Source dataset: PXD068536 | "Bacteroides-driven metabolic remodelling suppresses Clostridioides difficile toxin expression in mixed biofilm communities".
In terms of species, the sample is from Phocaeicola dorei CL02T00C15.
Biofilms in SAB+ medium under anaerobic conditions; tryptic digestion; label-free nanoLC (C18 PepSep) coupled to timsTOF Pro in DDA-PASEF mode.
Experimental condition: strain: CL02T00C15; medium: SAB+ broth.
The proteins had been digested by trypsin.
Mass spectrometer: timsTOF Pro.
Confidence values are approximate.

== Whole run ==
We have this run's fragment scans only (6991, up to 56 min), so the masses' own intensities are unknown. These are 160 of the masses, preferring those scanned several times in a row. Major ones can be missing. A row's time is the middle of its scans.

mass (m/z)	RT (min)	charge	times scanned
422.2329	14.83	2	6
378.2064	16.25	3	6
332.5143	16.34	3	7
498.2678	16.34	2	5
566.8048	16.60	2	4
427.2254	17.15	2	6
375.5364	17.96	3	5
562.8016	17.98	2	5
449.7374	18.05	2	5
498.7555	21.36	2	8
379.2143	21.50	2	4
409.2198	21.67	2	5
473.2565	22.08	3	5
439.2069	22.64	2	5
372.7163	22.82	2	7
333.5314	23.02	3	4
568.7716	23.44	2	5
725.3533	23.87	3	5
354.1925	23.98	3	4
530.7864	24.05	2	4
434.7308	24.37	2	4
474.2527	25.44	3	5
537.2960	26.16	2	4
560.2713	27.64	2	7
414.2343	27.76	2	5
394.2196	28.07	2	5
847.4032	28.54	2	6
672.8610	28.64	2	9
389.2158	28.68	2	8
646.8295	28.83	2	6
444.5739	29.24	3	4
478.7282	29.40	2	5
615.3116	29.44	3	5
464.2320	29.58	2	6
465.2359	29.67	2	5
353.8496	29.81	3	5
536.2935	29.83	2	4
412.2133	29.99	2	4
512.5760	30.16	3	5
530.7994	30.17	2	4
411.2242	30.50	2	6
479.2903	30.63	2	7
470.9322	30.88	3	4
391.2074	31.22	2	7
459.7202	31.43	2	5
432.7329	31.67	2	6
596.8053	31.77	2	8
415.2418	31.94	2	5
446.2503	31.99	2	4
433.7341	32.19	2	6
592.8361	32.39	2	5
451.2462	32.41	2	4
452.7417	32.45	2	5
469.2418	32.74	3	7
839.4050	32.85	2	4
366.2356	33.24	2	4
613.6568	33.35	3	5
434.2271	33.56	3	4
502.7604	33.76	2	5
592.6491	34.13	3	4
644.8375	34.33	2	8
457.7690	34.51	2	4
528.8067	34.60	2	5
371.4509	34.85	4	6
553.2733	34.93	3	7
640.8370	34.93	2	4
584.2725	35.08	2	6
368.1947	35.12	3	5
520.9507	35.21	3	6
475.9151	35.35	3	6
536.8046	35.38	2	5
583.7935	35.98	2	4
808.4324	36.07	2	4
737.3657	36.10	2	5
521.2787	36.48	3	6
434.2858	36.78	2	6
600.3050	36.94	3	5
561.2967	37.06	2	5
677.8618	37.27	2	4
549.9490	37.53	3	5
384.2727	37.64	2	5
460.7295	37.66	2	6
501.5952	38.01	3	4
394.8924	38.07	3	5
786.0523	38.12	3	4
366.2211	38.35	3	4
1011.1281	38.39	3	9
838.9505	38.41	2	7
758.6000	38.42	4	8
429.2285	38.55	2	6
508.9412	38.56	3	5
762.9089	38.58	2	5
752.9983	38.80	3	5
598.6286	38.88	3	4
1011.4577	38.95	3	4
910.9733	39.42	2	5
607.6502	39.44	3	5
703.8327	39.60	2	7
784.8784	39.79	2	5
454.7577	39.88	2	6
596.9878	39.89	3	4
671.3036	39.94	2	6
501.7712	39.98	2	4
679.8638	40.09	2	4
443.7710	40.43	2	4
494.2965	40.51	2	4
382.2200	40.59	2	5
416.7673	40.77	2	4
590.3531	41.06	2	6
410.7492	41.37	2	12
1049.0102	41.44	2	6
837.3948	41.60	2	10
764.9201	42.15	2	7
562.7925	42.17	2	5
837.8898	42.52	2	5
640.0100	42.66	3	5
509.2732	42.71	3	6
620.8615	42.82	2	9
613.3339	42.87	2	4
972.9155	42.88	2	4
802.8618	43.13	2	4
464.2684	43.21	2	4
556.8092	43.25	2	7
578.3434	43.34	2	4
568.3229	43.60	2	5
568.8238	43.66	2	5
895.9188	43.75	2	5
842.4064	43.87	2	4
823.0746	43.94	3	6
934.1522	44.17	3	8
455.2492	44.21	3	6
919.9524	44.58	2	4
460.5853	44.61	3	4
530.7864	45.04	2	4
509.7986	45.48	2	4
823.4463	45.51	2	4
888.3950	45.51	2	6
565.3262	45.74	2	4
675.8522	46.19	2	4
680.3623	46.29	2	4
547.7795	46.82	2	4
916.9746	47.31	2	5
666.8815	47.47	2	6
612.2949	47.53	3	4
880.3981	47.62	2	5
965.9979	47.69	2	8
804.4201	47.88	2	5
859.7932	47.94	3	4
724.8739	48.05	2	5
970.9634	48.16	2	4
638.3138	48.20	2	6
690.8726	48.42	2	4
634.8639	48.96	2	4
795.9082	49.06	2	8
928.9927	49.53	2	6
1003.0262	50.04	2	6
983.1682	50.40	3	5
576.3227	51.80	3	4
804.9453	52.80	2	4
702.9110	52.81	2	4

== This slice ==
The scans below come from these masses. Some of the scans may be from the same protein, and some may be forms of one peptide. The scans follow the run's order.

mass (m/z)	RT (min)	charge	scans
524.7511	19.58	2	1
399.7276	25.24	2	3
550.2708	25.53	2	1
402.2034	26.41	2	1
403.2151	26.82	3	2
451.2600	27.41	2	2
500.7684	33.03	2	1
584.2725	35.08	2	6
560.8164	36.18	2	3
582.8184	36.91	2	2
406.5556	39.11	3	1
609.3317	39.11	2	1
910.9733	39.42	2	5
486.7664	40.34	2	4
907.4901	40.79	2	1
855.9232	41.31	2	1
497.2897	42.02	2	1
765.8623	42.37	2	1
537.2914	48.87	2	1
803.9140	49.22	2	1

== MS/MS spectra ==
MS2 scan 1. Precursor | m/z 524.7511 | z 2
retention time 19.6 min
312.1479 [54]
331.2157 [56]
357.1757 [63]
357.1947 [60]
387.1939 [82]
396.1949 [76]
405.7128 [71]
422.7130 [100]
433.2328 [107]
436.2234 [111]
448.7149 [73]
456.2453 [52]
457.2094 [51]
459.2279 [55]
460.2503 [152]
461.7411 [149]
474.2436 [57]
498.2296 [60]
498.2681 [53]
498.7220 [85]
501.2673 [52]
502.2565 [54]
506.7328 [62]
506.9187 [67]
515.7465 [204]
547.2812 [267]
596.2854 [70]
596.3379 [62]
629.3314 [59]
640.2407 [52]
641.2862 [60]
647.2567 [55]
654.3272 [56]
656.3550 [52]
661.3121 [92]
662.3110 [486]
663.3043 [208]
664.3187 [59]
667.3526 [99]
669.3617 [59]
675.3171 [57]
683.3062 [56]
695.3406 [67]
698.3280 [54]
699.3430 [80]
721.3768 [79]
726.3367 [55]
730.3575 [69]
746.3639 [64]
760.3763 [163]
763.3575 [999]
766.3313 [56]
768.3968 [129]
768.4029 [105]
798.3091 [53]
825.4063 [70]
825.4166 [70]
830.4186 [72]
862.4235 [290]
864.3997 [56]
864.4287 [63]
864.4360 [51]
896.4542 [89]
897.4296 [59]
Putative peptide: GEVTDSEGVR (almost certain)
Source protein: TraQ conjugal transfer family protein (QNN11_07985, A0AA95HNC0)
Fragment annotation: 460.2503: y4, 547.2812: y5, 662.3110: y6, 763.3575: y7, 862.4235: y8, 422.7130: y8-H2O^2, 515.7465: precursor-H2O^2

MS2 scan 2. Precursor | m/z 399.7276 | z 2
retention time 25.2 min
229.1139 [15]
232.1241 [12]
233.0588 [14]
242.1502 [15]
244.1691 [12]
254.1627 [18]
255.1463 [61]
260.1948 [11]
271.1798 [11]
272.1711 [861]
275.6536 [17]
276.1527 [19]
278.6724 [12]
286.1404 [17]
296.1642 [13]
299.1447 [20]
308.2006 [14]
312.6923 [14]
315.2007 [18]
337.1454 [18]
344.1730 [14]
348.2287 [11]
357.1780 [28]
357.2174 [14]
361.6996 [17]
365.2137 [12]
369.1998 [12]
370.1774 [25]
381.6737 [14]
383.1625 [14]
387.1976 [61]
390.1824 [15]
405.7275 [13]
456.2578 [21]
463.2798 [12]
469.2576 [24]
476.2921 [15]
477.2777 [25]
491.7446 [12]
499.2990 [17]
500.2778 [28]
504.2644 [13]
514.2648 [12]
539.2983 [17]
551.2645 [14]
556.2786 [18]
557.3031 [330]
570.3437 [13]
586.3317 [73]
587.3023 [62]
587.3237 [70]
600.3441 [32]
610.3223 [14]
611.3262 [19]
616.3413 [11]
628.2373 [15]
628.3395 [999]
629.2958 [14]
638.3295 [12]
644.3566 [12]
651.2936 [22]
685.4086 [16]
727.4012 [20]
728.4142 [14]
Putative peptide: AVAGIDPR (almost certain)
Source protein: Phosphate acetyltransferase (pta, A0AAP2H308)
Fragment annotation: 272.1711: y2, 387.1976: y3, 500.2778: y4, 557.3031: y5, 628.3395: y6, 727.4012: y7, 242.1502: b3, 254.1627: y2-H2O, 255.1463: y2-NH3, 286.1404: internal GID, 357.1780: internal AGID

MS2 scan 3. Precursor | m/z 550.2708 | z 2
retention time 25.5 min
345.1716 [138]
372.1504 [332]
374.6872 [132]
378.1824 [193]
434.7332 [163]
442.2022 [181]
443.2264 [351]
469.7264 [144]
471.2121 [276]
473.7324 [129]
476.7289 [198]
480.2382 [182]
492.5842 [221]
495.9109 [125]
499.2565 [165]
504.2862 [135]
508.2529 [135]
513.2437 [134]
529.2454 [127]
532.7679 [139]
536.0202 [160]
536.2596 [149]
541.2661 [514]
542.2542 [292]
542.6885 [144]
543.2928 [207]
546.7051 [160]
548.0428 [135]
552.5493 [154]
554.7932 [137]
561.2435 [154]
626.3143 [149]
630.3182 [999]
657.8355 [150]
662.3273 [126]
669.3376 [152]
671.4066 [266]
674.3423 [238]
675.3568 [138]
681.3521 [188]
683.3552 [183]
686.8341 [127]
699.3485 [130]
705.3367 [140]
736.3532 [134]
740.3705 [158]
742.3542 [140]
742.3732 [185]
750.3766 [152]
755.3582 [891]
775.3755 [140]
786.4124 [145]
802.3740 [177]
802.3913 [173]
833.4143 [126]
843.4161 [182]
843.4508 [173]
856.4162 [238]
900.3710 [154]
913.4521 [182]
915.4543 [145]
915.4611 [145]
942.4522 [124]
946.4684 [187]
Putative peptide: unassigned

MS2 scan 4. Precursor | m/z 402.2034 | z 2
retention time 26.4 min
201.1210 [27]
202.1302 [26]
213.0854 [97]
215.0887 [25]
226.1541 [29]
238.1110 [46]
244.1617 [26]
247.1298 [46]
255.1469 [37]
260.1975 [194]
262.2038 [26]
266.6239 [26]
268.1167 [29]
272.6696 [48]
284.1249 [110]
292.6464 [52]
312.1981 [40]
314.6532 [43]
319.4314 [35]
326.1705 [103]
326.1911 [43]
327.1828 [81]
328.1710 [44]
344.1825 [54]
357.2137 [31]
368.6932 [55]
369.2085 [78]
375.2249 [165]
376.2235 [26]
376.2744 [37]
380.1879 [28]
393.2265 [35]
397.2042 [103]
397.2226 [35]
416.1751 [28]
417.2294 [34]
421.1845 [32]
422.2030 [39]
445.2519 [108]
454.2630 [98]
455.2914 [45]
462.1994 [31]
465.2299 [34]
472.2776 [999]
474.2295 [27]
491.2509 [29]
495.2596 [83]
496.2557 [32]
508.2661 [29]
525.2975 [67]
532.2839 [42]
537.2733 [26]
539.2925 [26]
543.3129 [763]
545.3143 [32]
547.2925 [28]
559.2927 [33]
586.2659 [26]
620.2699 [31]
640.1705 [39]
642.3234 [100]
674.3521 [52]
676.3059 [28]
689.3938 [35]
Putative peptide: EMAPDLK (almost certain)
Source protein: Phosphate acetyltransferase (pta, A0AAP2H308)
Fragment annotation: 260.1975: y2, 375.2249: y3, 472.2776: y4, 543.3129: y5, 674.3521: y6, 357.2137: y3-H2O, 454.2630: y4-H2O, 213.0854: internal PD, 284.1249: internal APD, 326.1705: internal PDL

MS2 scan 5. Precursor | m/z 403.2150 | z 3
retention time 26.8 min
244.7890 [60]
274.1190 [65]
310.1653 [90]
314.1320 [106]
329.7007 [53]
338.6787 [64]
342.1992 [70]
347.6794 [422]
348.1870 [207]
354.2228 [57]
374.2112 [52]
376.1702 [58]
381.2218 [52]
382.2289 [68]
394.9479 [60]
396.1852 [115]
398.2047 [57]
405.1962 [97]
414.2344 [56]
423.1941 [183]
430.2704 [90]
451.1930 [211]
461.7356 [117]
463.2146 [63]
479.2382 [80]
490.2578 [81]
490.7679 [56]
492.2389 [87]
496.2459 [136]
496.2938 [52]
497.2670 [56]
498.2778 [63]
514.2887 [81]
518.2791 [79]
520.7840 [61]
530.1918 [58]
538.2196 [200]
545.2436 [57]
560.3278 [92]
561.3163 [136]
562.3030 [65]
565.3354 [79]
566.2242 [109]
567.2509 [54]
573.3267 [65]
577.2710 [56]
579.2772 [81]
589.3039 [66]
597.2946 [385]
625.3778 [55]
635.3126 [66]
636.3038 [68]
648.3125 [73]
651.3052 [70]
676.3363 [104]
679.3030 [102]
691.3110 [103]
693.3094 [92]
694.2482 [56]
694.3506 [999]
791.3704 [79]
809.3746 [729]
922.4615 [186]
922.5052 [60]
Putative peptide: ATIIDPTDHPK (almost certain)
Source protein: Phosphate acetyltransferase (pta, A0AAP2H308)
Fragment annotation: 381.2218: y3, 496.2459: y4, 597.2946: y5, 694.3506: y6, 347.6794: y6^2, 809.3746: y7, 405.1962: y7^2, 922.4615: y8, 461.7356: y8^2, 518.2791: y9^2, 514.2887: b5, 579.2772: y5-H2O, 676.3363: y6-H2O, 338.6787: y6-H2O^2, 791.3704: y7-H2O, 396.1852: y7-H2O^2, 314.1320: internal DPT, 342.1992: internal IID, 451.1930: internal PTDH

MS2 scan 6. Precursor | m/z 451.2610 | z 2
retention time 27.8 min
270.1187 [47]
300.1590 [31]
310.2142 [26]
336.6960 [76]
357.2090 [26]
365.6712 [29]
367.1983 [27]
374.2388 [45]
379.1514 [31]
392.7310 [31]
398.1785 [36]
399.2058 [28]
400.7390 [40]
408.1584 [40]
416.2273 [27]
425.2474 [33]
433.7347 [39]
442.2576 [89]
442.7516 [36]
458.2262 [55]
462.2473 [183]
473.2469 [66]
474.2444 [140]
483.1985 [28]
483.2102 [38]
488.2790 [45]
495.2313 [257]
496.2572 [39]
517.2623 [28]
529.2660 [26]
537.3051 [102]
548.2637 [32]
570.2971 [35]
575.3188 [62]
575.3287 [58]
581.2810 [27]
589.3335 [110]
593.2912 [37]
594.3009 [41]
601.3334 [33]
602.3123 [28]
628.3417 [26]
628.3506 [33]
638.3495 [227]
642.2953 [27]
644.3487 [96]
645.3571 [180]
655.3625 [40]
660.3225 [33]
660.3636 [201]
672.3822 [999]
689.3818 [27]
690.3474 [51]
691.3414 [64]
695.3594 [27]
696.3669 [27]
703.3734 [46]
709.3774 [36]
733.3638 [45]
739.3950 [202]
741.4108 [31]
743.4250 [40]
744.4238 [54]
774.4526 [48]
Putative peptide: QIATELAR (highly likely)
Source protein: Capsule biosynthesis protein (E1I98_00435, A0A4R4GG98)
Fragment annotation: 488.2790: y4, 589.3335: y5, 660.3636: y6, 638.3495: b6-H2O, 709.3774: b7-H2O, 442.2576: precursor-H2O^2, 442.7516: precursor-NH3^2

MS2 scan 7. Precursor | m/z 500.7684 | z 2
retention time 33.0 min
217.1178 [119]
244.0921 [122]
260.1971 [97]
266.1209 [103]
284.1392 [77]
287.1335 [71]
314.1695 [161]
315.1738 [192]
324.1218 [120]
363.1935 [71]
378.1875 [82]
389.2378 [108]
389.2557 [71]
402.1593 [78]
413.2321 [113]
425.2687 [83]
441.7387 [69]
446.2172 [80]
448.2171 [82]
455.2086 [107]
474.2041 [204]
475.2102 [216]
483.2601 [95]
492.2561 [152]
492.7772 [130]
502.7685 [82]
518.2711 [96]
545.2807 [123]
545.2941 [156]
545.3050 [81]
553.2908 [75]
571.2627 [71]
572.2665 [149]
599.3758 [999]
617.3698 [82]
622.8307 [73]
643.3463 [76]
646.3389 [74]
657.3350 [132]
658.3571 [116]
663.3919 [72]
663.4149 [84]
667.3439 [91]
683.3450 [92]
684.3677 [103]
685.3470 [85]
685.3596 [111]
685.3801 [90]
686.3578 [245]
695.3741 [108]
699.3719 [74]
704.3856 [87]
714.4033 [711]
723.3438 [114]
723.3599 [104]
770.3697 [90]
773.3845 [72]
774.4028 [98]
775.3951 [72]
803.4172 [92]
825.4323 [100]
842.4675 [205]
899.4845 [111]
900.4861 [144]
Putative peptide: TGQDPLELK (almost certain)
Source protein: Family 10 glycosylhydrolase (KSU80_00630, A0AB35C2Q8)
Fragment annotation: 260.1971: y2, 389.2378: y3, 599.3758: y5, 714.4033: y6, 842.4675: y7, 899.4845: y8, 287.1335: b3, 402.1593: b4, 825.4323: y7-NH3, 441.7387: y8-NH3^2, 723.3438: b7-H2O, 492.2561: precursor-NH3^2

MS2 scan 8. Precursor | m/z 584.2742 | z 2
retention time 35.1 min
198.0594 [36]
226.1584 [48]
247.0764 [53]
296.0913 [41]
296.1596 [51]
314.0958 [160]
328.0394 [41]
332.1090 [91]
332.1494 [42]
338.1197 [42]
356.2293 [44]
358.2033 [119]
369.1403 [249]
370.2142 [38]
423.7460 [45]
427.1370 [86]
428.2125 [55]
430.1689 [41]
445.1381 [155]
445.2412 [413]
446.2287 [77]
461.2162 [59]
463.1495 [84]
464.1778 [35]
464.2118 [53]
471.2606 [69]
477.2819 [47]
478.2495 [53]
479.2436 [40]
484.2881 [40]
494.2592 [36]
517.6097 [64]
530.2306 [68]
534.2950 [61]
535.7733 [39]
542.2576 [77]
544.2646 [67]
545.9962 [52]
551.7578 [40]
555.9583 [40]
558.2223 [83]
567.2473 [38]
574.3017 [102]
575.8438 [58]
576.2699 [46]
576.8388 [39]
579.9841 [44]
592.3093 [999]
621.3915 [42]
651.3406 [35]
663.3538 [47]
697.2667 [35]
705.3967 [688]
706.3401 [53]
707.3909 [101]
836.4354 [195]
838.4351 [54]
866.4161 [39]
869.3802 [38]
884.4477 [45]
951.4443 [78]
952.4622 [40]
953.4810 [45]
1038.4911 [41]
Putative peptide: ESDMIFSNPK (almost certain)
Source protein: HIT family protein (FSA04_17690, A0A5C6KDU9)
Fragment annotation: 358.2033: y3, 445.2412: y4, 592.3093: y5, 705.3967: y6, 836.4354: y7, 1038.4911: y9, 332.1090: b3, 463.1495: b4, 428.2125: y4-NH3, 574.3017: y5-H2O, 314.0958: b3-H2O, 445.1381: b4-H2O, 558.2223: b5-H2O, 247.0764: internal DM

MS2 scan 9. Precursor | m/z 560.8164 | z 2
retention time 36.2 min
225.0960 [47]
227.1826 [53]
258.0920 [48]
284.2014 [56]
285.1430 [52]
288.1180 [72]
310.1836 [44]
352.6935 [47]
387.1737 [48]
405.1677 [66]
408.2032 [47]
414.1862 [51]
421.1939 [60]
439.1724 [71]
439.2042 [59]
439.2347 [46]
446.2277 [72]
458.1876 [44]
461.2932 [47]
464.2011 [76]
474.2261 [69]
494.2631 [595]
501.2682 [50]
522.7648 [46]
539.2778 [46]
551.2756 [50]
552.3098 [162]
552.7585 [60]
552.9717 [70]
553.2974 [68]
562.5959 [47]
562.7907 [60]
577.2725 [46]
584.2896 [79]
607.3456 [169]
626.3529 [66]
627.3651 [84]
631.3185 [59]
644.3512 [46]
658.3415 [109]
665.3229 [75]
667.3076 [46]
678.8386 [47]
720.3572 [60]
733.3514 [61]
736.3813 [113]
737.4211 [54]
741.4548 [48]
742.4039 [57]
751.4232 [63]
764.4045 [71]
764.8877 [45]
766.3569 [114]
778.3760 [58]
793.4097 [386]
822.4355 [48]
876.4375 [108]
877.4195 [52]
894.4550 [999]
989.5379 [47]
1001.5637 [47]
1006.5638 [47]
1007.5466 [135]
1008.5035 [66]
Putative peptide: IITGEIPSYK (almost certain)
Source protein: HIT family protein (FSA04_17690, A0A5C6KDU9)
Fragment annotation: 494.2631: y4, 607.3456: y5, 736.3813: y6, 793.4097: y7, 894.4550: y8, 1007.5466: y9, 627.3651: b6, 876.4375: y8-H2O, 877.4195: y8-NH3, 989.5379: y9-H2O, 552.3098: precursor-NH3^2, 288.1180: internal TGE

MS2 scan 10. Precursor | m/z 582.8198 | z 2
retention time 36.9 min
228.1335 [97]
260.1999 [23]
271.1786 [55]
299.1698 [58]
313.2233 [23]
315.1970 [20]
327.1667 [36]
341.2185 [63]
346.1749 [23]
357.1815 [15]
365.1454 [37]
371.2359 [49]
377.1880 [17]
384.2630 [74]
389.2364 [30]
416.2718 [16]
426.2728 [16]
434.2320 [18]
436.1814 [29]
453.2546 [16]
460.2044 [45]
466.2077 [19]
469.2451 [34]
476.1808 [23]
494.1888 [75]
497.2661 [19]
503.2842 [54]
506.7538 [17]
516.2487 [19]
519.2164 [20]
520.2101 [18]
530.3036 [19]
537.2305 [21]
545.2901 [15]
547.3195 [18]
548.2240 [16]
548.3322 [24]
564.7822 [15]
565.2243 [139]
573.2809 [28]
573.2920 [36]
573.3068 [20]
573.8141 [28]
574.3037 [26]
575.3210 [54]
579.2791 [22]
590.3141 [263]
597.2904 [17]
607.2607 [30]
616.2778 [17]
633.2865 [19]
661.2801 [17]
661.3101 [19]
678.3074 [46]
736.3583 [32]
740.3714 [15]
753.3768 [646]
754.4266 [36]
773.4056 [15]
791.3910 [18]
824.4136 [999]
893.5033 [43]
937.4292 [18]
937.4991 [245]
Putative peptide: GGIIAYSNEIK (almost certain)
Source protein: CinA family protein (E1J06_10535, A0AAX2R3Y8)
Fragment annotation: 260.1999: y2, 389.2364: y3, 503.2842: y4, 590.3141: y5, 753.3768: y6, 377.1880: y6^2, 824.4136: y7, 937.4991: y8, 469.2451: y8^2, 228.1335: b3, 341.2185: b4, 575.3210: b6, 371.2359: y3-H2O, 573.2920: y5-NH3, 736.3583: y6-NH3, 545.2901: y10-H2O^2, 313.2233: a4, 547.3195: a6, 573.8141: precursor-H2O^2, 574.3037: precursor-NH3^2, 365.1454: internal YSN, 436.1814: internal AYSN, 494.1888: internal YSNE

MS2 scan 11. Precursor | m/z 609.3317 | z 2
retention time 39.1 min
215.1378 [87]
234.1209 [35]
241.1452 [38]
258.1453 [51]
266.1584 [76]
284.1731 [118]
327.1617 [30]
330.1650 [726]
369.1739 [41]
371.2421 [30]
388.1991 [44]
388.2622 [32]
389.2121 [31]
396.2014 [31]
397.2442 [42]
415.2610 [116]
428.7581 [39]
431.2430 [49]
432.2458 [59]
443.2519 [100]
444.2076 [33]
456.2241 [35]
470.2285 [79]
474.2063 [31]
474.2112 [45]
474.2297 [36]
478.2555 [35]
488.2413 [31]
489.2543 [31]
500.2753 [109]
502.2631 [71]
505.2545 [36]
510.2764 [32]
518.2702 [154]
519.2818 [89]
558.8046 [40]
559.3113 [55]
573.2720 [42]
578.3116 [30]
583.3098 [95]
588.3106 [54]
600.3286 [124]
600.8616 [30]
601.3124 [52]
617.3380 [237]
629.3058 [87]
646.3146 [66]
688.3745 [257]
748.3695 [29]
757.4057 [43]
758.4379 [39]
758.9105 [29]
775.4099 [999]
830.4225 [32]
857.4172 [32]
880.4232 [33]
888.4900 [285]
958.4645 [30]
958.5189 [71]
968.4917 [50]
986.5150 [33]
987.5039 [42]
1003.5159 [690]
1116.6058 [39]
Putative peptide: TLDISAVSFHK (almost certain)
Source protein: Enoyl-[acyl-carrier-protein] reductase [NADH] (CE91St7_23240, A0A076ISS5)
Fragment annotation: 284.1731: y2, 431.2430: y3, 518.2702: y4, 617.3380: y5, 688.3745: y6, 775.4099: y7, 888.4900: y8, 1003.5159: y9, 502.2631: y9^2, 1116.6058: y10, 558.8046: y10^2, 215.1378: b2, 330.1650: b3, 443.2519: b4, 601.3124: b6, 266.1584: y2-H2O, 757.4057: y7-H2O, 583.3098: b6-H2O, 600.3286: precursor-H2O^2, 258.1453: internal SAV, 559.3113: y10^2 13C

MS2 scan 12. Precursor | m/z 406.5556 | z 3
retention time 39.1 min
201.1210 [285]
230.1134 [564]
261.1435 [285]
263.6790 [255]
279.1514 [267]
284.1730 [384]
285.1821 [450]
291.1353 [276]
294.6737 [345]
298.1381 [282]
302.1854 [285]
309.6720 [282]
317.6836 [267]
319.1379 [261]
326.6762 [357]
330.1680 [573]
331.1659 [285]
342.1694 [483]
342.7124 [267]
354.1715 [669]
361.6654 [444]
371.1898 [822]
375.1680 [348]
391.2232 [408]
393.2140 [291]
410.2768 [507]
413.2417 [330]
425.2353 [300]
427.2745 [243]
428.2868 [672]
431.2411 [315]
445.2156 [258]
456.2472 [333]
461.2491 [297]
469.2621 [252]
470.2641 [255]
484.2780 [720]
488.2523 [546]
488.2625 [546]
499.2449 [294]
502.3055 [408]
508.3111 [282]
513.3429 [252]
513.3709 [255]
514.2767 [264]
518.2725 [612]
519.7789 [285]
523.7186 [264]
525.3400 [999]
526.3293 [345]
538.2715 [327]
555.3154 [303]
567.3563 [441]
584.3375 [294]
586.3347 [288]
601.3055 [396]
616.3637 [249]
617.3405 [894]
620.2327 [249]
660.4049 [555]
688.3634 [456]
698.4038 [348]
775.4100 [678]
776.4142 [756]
The same neutral mass as scan 11, in a different charge state and at about the same time. Recurring here: that scan's b3, y2, y3, y4, y5 and y7.
Putative peptide: TLDISAVSFHK (highly likely)
Source protein: Enoyl-[acyl-carrier-protein] reductase [NADH] (CE91St7_23240, A0A076ISS5)
Fragment annotation: 284.1730: y2, 431.2411: y3, 518.2725: y4, 617.3405: y5, 775.4100: y7, 330.1680: b3, 425.2353: b4-H2O

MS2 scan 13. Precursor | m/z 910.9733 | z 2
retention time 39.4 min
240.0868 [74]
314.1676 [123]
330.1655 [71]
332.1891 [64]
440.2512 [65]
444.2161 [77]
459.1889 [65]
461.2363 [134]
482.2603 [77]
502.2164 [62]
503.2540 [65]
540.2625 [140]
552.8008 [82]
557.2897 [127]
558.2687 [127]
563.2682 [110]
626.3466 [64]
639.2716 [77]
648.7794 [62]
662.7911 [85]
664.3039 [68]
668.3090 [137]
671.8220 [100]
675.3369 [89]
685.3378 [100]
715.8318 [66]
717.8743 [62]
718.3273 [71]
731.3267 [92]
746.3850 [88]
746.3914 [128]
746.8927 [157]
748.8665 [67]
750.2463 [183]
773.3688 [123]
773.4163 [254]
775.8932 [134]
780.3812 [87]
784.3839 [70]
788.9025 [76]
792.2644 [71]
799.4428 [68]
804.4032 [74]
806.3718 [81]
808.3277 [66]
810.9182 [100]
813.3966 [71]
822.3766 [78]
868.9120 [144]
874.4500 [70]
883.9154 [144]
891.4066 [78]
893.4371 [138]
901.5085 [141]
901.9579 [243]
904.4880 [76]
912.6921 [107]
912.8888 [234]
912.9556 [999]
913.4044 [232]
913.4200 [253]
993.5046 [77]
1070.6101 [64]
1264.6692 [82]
Putative peptide: no confident match

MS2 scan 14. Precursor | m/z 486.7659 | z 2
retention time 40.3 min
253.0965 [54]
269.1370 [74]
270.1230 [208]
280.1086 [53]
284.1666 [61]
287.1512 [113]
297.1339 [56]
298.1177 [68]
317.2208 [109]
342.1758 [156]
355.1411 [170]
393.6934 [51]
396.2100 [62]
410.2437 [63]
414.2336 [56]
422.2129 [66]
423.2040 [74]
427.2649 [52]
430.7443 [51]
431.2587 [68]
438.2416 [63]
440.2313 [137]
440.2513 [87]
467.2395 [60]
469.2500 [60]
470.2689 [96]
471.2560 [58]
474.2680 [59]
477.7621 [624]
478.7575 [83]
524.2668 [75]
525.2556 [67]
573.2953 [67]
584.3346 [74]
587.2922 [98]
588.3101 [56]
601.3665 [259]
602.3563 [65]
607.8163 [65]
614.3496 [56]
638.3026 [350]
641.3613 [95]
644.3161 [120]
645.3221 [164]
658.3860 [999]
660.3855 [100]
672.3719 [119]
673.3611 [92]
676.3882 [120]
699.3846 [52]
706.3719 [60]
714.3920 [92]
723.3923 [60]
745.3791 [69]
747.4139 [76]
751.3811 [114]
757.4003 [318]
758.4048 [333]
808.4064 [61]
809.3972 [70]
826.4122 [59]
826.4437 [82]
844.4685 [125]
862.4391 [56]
Putative peptide: QWGLGNIGK (almost certain)
Source protein: Phosphate acetyltransferase (pta, A0AAP2H308)
Fragment annotation: 317.2208: y3, 431.2587: y4, 601.3665: y6, 658.3860: y7, 844.4685: y8, 826.4122: b8, 414.2336: y4-NH3, 471.2560: y5-NH3, 584.3346: y6-NH3, 641.3613: y7-NH3, 297.1339: b2-H2O, 298.1177: b2-NH3, 355.1411: b3-NH3, 467.2395: b4-H2O, 524.2668: b5-H2O, 525.2556: b5-NH3, 638.3026: b6-H2O, 751.3811: b7-H2O, 808.4064: b8-H2O, 809.3972: b8-NH3, 287.1512: a2, 477.7621: precursor-H2O^2, 342.1758: internal GLGN

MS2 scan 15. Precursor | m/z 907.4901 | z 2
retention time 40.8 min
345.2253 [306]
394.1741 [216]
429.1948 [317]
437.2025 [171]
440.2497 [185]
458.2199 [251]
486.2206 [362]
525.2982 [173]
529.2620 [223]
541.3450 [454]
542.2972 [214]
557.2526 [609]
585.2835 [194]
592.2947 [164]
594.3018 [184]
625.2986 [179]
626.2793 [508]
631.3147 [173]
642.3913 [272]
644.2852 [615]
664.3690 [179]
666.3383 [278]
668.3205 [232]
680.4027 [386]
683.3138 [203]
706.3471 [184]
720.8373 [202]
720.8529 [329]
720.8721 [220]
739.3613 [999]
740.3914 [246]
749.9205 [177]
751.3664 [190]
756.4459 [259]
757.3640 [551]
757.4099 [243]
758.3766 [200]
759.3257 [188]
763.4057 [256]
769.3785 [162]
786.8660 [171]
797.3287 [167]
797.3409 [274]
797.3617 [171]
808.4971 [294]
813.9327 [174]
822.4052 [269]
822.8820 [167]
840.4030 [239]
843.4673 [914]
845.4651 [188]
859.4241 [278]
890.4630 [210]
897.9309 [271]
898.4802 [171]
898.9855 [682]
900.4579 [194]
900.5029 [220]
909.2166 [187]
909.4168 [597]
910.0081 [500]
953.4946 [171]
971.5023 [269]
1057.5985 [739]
Putative peptide: AVEEGASITLSNTPVAVR (almost certain)
Source protein: Enoyl-[acyl-carrier-protein] reductase [NADH] (CE91St7_23240, A0A076ISS5)
Fragment annotation: 345.2253: y3, 541.3450: y5, 642.3913: y6, 756.4459: y7, 843.4673: y8, 1057.5985: y10, 429.1948: b4, 486.2206: b5, 557.2526: b6, 644.2852: b7, 757.3640: b8, 971.5023: b10, 813.9327: y16-NH3^2, 626.2793: b7-H2O, 739.3613: b8-H2O, 840.4030: b9-H2O, 953.4946: b10-H2O, 529.2620: a6, 898.4802: precursor-H2O^2, 898.9855: precursor-NH3^2

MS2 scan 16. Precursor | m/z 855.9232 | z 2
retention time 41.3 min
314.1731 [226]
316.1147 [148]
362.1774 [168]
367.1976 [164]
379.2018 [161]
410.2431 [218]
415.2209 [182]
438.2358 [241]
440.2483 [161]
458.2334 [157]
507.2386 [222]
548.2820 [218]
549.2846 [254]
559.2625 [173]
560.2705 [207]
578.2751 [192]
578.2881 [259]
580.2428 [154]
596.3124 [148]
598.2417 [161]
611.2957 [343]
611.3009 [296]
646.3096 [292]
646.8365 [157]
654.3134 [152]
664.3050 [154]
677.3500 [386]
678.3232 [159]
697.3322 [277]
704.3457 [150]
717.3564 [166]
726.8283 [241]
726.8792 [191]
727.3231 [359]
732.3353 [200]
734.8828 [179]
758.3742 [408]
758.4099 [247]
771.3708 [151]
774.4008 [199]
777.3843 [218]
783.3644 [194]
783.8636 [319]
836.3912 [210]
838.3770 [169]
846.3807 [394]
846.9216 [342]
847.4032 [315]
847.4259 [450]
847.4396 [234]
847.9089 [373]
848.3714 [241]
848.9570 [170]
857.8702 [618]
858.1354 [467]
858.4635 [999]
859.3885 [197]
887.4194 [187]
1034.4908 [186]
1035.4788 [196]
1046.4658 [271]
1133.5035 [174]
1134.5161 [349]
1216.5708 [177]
Putative peptide: YLETAVFEPTNAEAR (almost certain)
Source protein: Lactaldehyde reductase (fucO, A0A5C6KWA4)
Fragment annotation: 560.2705: y5, 758.3742: y7, 887.4194: y8, 1034.4908: y9, 774.4008: y14^2, 507.2386: b4, 578.2881: b5, 677.3500: b6, 846.9216: precursor-H2O^2, 847.4032: precursor-NH3^2, 847.4259: precursor-H2O^2 13C, 847.9089: precursor-NH3^2 13C

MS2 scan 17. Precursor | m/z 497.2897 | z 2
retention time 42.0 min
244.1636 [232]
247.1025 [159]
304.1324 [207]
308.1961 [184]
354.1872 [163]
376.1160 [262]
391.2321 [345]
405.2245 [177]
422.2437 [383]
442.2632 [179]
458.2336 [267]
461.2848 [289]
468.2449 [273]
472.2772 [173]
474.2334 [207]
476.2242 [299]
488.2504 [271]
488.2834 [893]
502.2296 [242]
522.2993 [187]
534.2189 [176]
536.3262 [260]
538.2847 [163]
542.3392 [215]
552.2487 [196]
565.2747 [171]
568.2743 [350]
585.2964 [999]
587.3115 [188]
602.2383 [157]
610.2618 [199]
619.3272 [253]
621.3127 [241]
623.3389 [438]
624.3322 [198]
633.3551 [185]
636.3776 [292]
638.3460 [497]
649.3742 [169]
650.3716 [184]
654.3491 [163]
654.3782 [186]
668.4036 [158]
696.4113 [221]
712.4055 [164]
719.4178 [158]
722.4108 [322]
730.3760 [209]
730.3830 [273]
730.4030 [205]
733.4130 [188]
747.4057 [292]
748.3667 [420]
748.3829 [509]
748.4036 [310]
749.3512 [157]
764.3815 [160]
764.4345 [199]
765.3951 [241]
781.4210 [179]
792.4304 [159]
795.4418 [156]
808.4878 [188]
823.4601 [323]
Putative peptide: GLTVTFIDK (highly likely)
Source protein: Dipeptidyl-peptidase (F2Z07_15610, A0A413GF63)
Fragment annotation: 522.2993: y4, 623.3389: y5, 722.4108: y6, 823.4601: y7, 472.2772: b5, 244.1636: a3, 488.2834: precursor-H2O^2

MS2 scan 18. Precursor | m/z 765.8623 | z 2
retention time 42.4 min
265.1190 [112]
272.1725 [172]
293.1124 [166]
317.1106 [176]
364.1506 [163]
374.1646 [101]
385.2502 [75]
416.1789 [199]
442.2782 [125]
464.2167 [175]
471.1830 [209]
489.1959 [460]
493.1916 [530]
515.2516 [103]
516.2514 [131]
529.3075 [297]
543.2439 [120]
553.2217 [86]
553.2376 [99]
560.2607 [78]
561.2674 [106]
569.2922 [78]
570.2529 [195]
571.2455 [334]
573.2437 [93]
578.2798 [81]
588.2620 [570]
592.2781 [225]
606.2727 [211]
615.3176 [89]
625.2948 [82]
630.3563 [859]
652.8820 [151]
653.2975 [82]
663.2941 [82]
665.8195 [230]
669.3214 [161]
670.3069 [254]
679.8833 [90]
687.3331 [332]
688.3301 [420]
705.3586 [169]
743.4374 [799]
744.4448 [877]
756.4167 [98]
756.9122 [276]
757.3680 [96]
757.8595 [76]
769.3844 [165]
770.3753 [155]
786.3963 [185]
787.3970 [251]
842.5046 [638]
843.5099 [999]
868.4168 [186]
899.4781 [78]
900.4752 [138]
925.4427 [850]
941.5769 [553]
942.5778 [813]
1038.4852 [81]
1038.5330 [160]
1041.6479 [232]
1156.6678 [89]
Putative peptide: AEYEIGYIQMEGK (almost certain)
Source protein: TraQ conjugal transfer family protein (QNN11_07985, A0AA95HNC0)
Fragment annotation: 464.2167: y4, 592.2781: y5, 705.3586: y6, 868.4168: y7, 925.4427: y8, 1038.5330: y9, 665.8195: y11^2, 364.1506: b3, 493.1916: b4, 606.2727: b5, 663.2941: b6, 688.3301: y6-NH3, 588.2620: b5-H2O, 578.2798: a5
Apparently also in the isolation window: TANSDVVVITSGIPR, 2+, precursor 764.92. Ions: 272.1725: y2, 374.1646: b4, 442.2782: y4, 489.1959: b5, 529.3075: y5, 630.3563: y6, 687.3331: b7, 743.4374: y7, 786.3963: b8, 842.5046: y8, 899.4781: b9, 941.5769: y9

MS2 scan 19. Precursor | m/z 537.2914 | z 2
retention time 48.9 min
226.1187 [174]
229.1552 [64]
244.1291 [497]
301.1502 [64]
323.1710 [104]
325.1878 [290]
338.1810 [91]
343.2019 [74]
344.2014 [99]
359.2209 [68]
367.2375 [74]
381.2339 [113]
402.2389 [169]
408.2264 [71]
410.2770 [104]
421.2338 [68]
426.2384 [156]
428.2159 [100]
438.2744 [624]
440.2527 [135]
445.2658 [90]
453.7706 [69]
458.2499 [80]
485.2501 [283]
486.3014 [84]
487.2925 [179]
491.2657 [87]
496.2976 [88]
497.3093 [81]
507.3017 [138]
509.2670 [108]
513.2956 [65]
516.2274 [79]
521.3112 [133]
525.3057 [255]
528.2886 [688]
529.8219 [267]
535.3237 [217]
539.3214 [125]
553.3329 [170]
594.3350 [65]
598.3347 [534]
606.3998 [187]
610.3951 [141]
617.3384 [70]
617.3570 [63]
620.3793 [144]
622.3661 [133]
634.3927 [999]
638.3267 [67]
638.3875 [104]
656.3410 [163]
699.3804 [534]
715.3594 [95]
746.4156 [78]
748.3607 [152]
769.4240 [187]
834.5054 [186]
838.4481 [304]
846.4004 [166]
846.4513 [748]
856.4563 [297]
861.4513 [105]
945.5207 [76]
Putative peptide: QVFTLFYR (almost certain)
Source protein: TraQ conjugal transfer family protein (QNN11_07985, A0AA95HNC0)
Fragment annotation: 338.1810: y2, 485.2501: y3, 598.3347: y4, 699.3804: y5, 846.4513: y6, 945.5207: y7, 528.2886: precursor-H2O^2

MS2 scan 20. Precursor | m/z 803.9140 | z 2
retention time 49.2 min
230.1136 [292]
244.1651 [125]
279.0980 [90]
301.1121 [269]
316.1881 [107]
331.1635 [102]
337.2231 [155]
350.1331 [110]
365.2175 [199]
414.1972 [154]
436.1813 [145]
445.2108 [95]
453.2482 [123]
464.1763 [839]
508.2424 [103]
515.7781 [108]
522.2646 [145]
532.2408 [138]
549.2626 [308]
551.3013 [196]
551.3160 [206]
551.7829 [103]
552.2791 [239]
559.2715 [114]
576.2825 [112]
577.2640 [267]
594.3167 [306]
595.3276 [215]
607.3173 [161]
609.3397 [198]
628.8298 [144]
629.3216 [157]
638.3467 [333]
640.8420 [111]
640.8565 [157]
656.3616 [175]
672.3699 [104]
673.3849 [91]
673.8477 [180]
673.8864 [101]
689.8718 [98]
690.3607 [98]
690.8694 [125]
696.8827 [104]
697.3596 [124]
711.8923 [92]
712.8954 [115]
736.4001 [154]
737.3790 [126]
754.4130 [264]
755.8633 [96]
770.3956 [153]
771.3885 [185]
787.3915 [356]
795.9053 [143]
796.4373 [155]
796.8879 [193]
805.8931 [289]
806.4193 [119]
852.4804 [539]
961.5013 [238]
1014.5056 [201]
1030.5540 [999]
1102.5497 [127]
Putative peptide: NADYIPYLANIDPK (highly likely)
Source protein: Glutaminase (glsA, A0A6L3IPT6)
Fragment annotation: 244.1651: y2, 1030.5540: y9, 515.7781: y9^2, 301.1121: b3, 464.1763: b4, 577.2640: b5, 436.1813: a4, 549.2626: a5, 350.1331: internal ADY, 414.1972: internal ANID, 672.3699: internal PYLANI

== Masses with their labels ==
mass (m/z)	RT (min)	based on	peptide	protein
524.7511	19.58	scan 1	GEVTDSEGVR	TraQ conjugal transfer family protein (A0AA95HNC0)
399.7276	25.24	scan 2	AVAGIDPR	pta
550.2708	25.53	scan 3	unknown	-
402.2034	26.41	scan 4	EMAPDLK	pta
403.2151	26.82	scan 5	ATIIDPTDHPK	pta
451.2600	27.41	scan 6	QIATELAR	Capsule biosynthesis protein (A0A4R4GG98)
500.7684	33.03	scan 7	TGQDPLELK	Family 10 glycosylhydrolase (A0AB35C2Q8)
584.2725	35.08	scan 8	ESDMIFSNPK	HIT family protein (A0A5C6KDU9)
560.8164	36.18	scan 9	IITGEIPSYK	HIT family protein (A0A5C6KDU9)
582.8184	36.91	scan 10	GGIIAYSNEIK	CinA family protein (A0AAX2R3Y8)
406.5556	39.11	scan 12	TLDISAVSFHK	Enoyl-[acyl-carrier-protein] reductase [NADH] (A0A076ISS5)
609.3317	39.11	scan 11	TLDISAVSFHK	Enoyl-[acyl-carrier-protein] reductase [NADH] (A0A076ISS5)
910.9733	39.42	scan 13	unknown	-
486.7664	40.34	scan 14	QWGLGNIGK	pta
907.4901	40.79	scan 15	AVEEGASITLSNTPVAVR	Enoyl-[acyl-carrier-protein] reductase [NADH] (A0A076ISS5)
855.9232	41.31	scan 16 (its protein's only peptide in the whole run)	YLETAVFEPTNAEAR	fucO (rests on one peptide)
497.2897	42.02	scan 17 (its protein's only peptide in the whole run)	GLTVTFIDK	Dipeptidyl-peptidase (A0A413GF63) (rests on one peptide)
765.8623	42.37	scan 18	AEYEIGYIQMEGK	TraQ conjugal transfer family protein (A0AA95HNC0)
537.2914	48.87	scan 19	QVFTLFYR	TraQ conjugal transfer family protein (A0AA95HNC0)
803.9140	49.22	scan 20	NADYIPYLANIDPK	glsA

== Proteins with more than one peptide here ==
- Scans 1, 18 and 19: 3 peptides of TraQ conjugal transfer family protein (QNN11_07985, A0AA95HNC0). These scans cover residues 65-87 and 110-117 of its 153 residues.
- Scans 2, 4, 5 and 14: 4 peptides of Phosphate acetyltransferase (pta, A0AAP2H308). These scans cover residues 58-77, 198-205 and 234-240 of its 337 residues.
- Scans 8 and 9: 2 peptides of HIT family protein (FSA04_17690, A0A5C6KDU9). These scans cover residues 8-17 and 102-111 of its 135 residues.
- Scans 11, 12 and 15: 2 peptides of Enoyl-[acyl-carrier-protein] reductase [NADH] (CE91St7_23240, A0A076ISS5). These scans cover residues 30-47 and 118-128 of its 285 residues.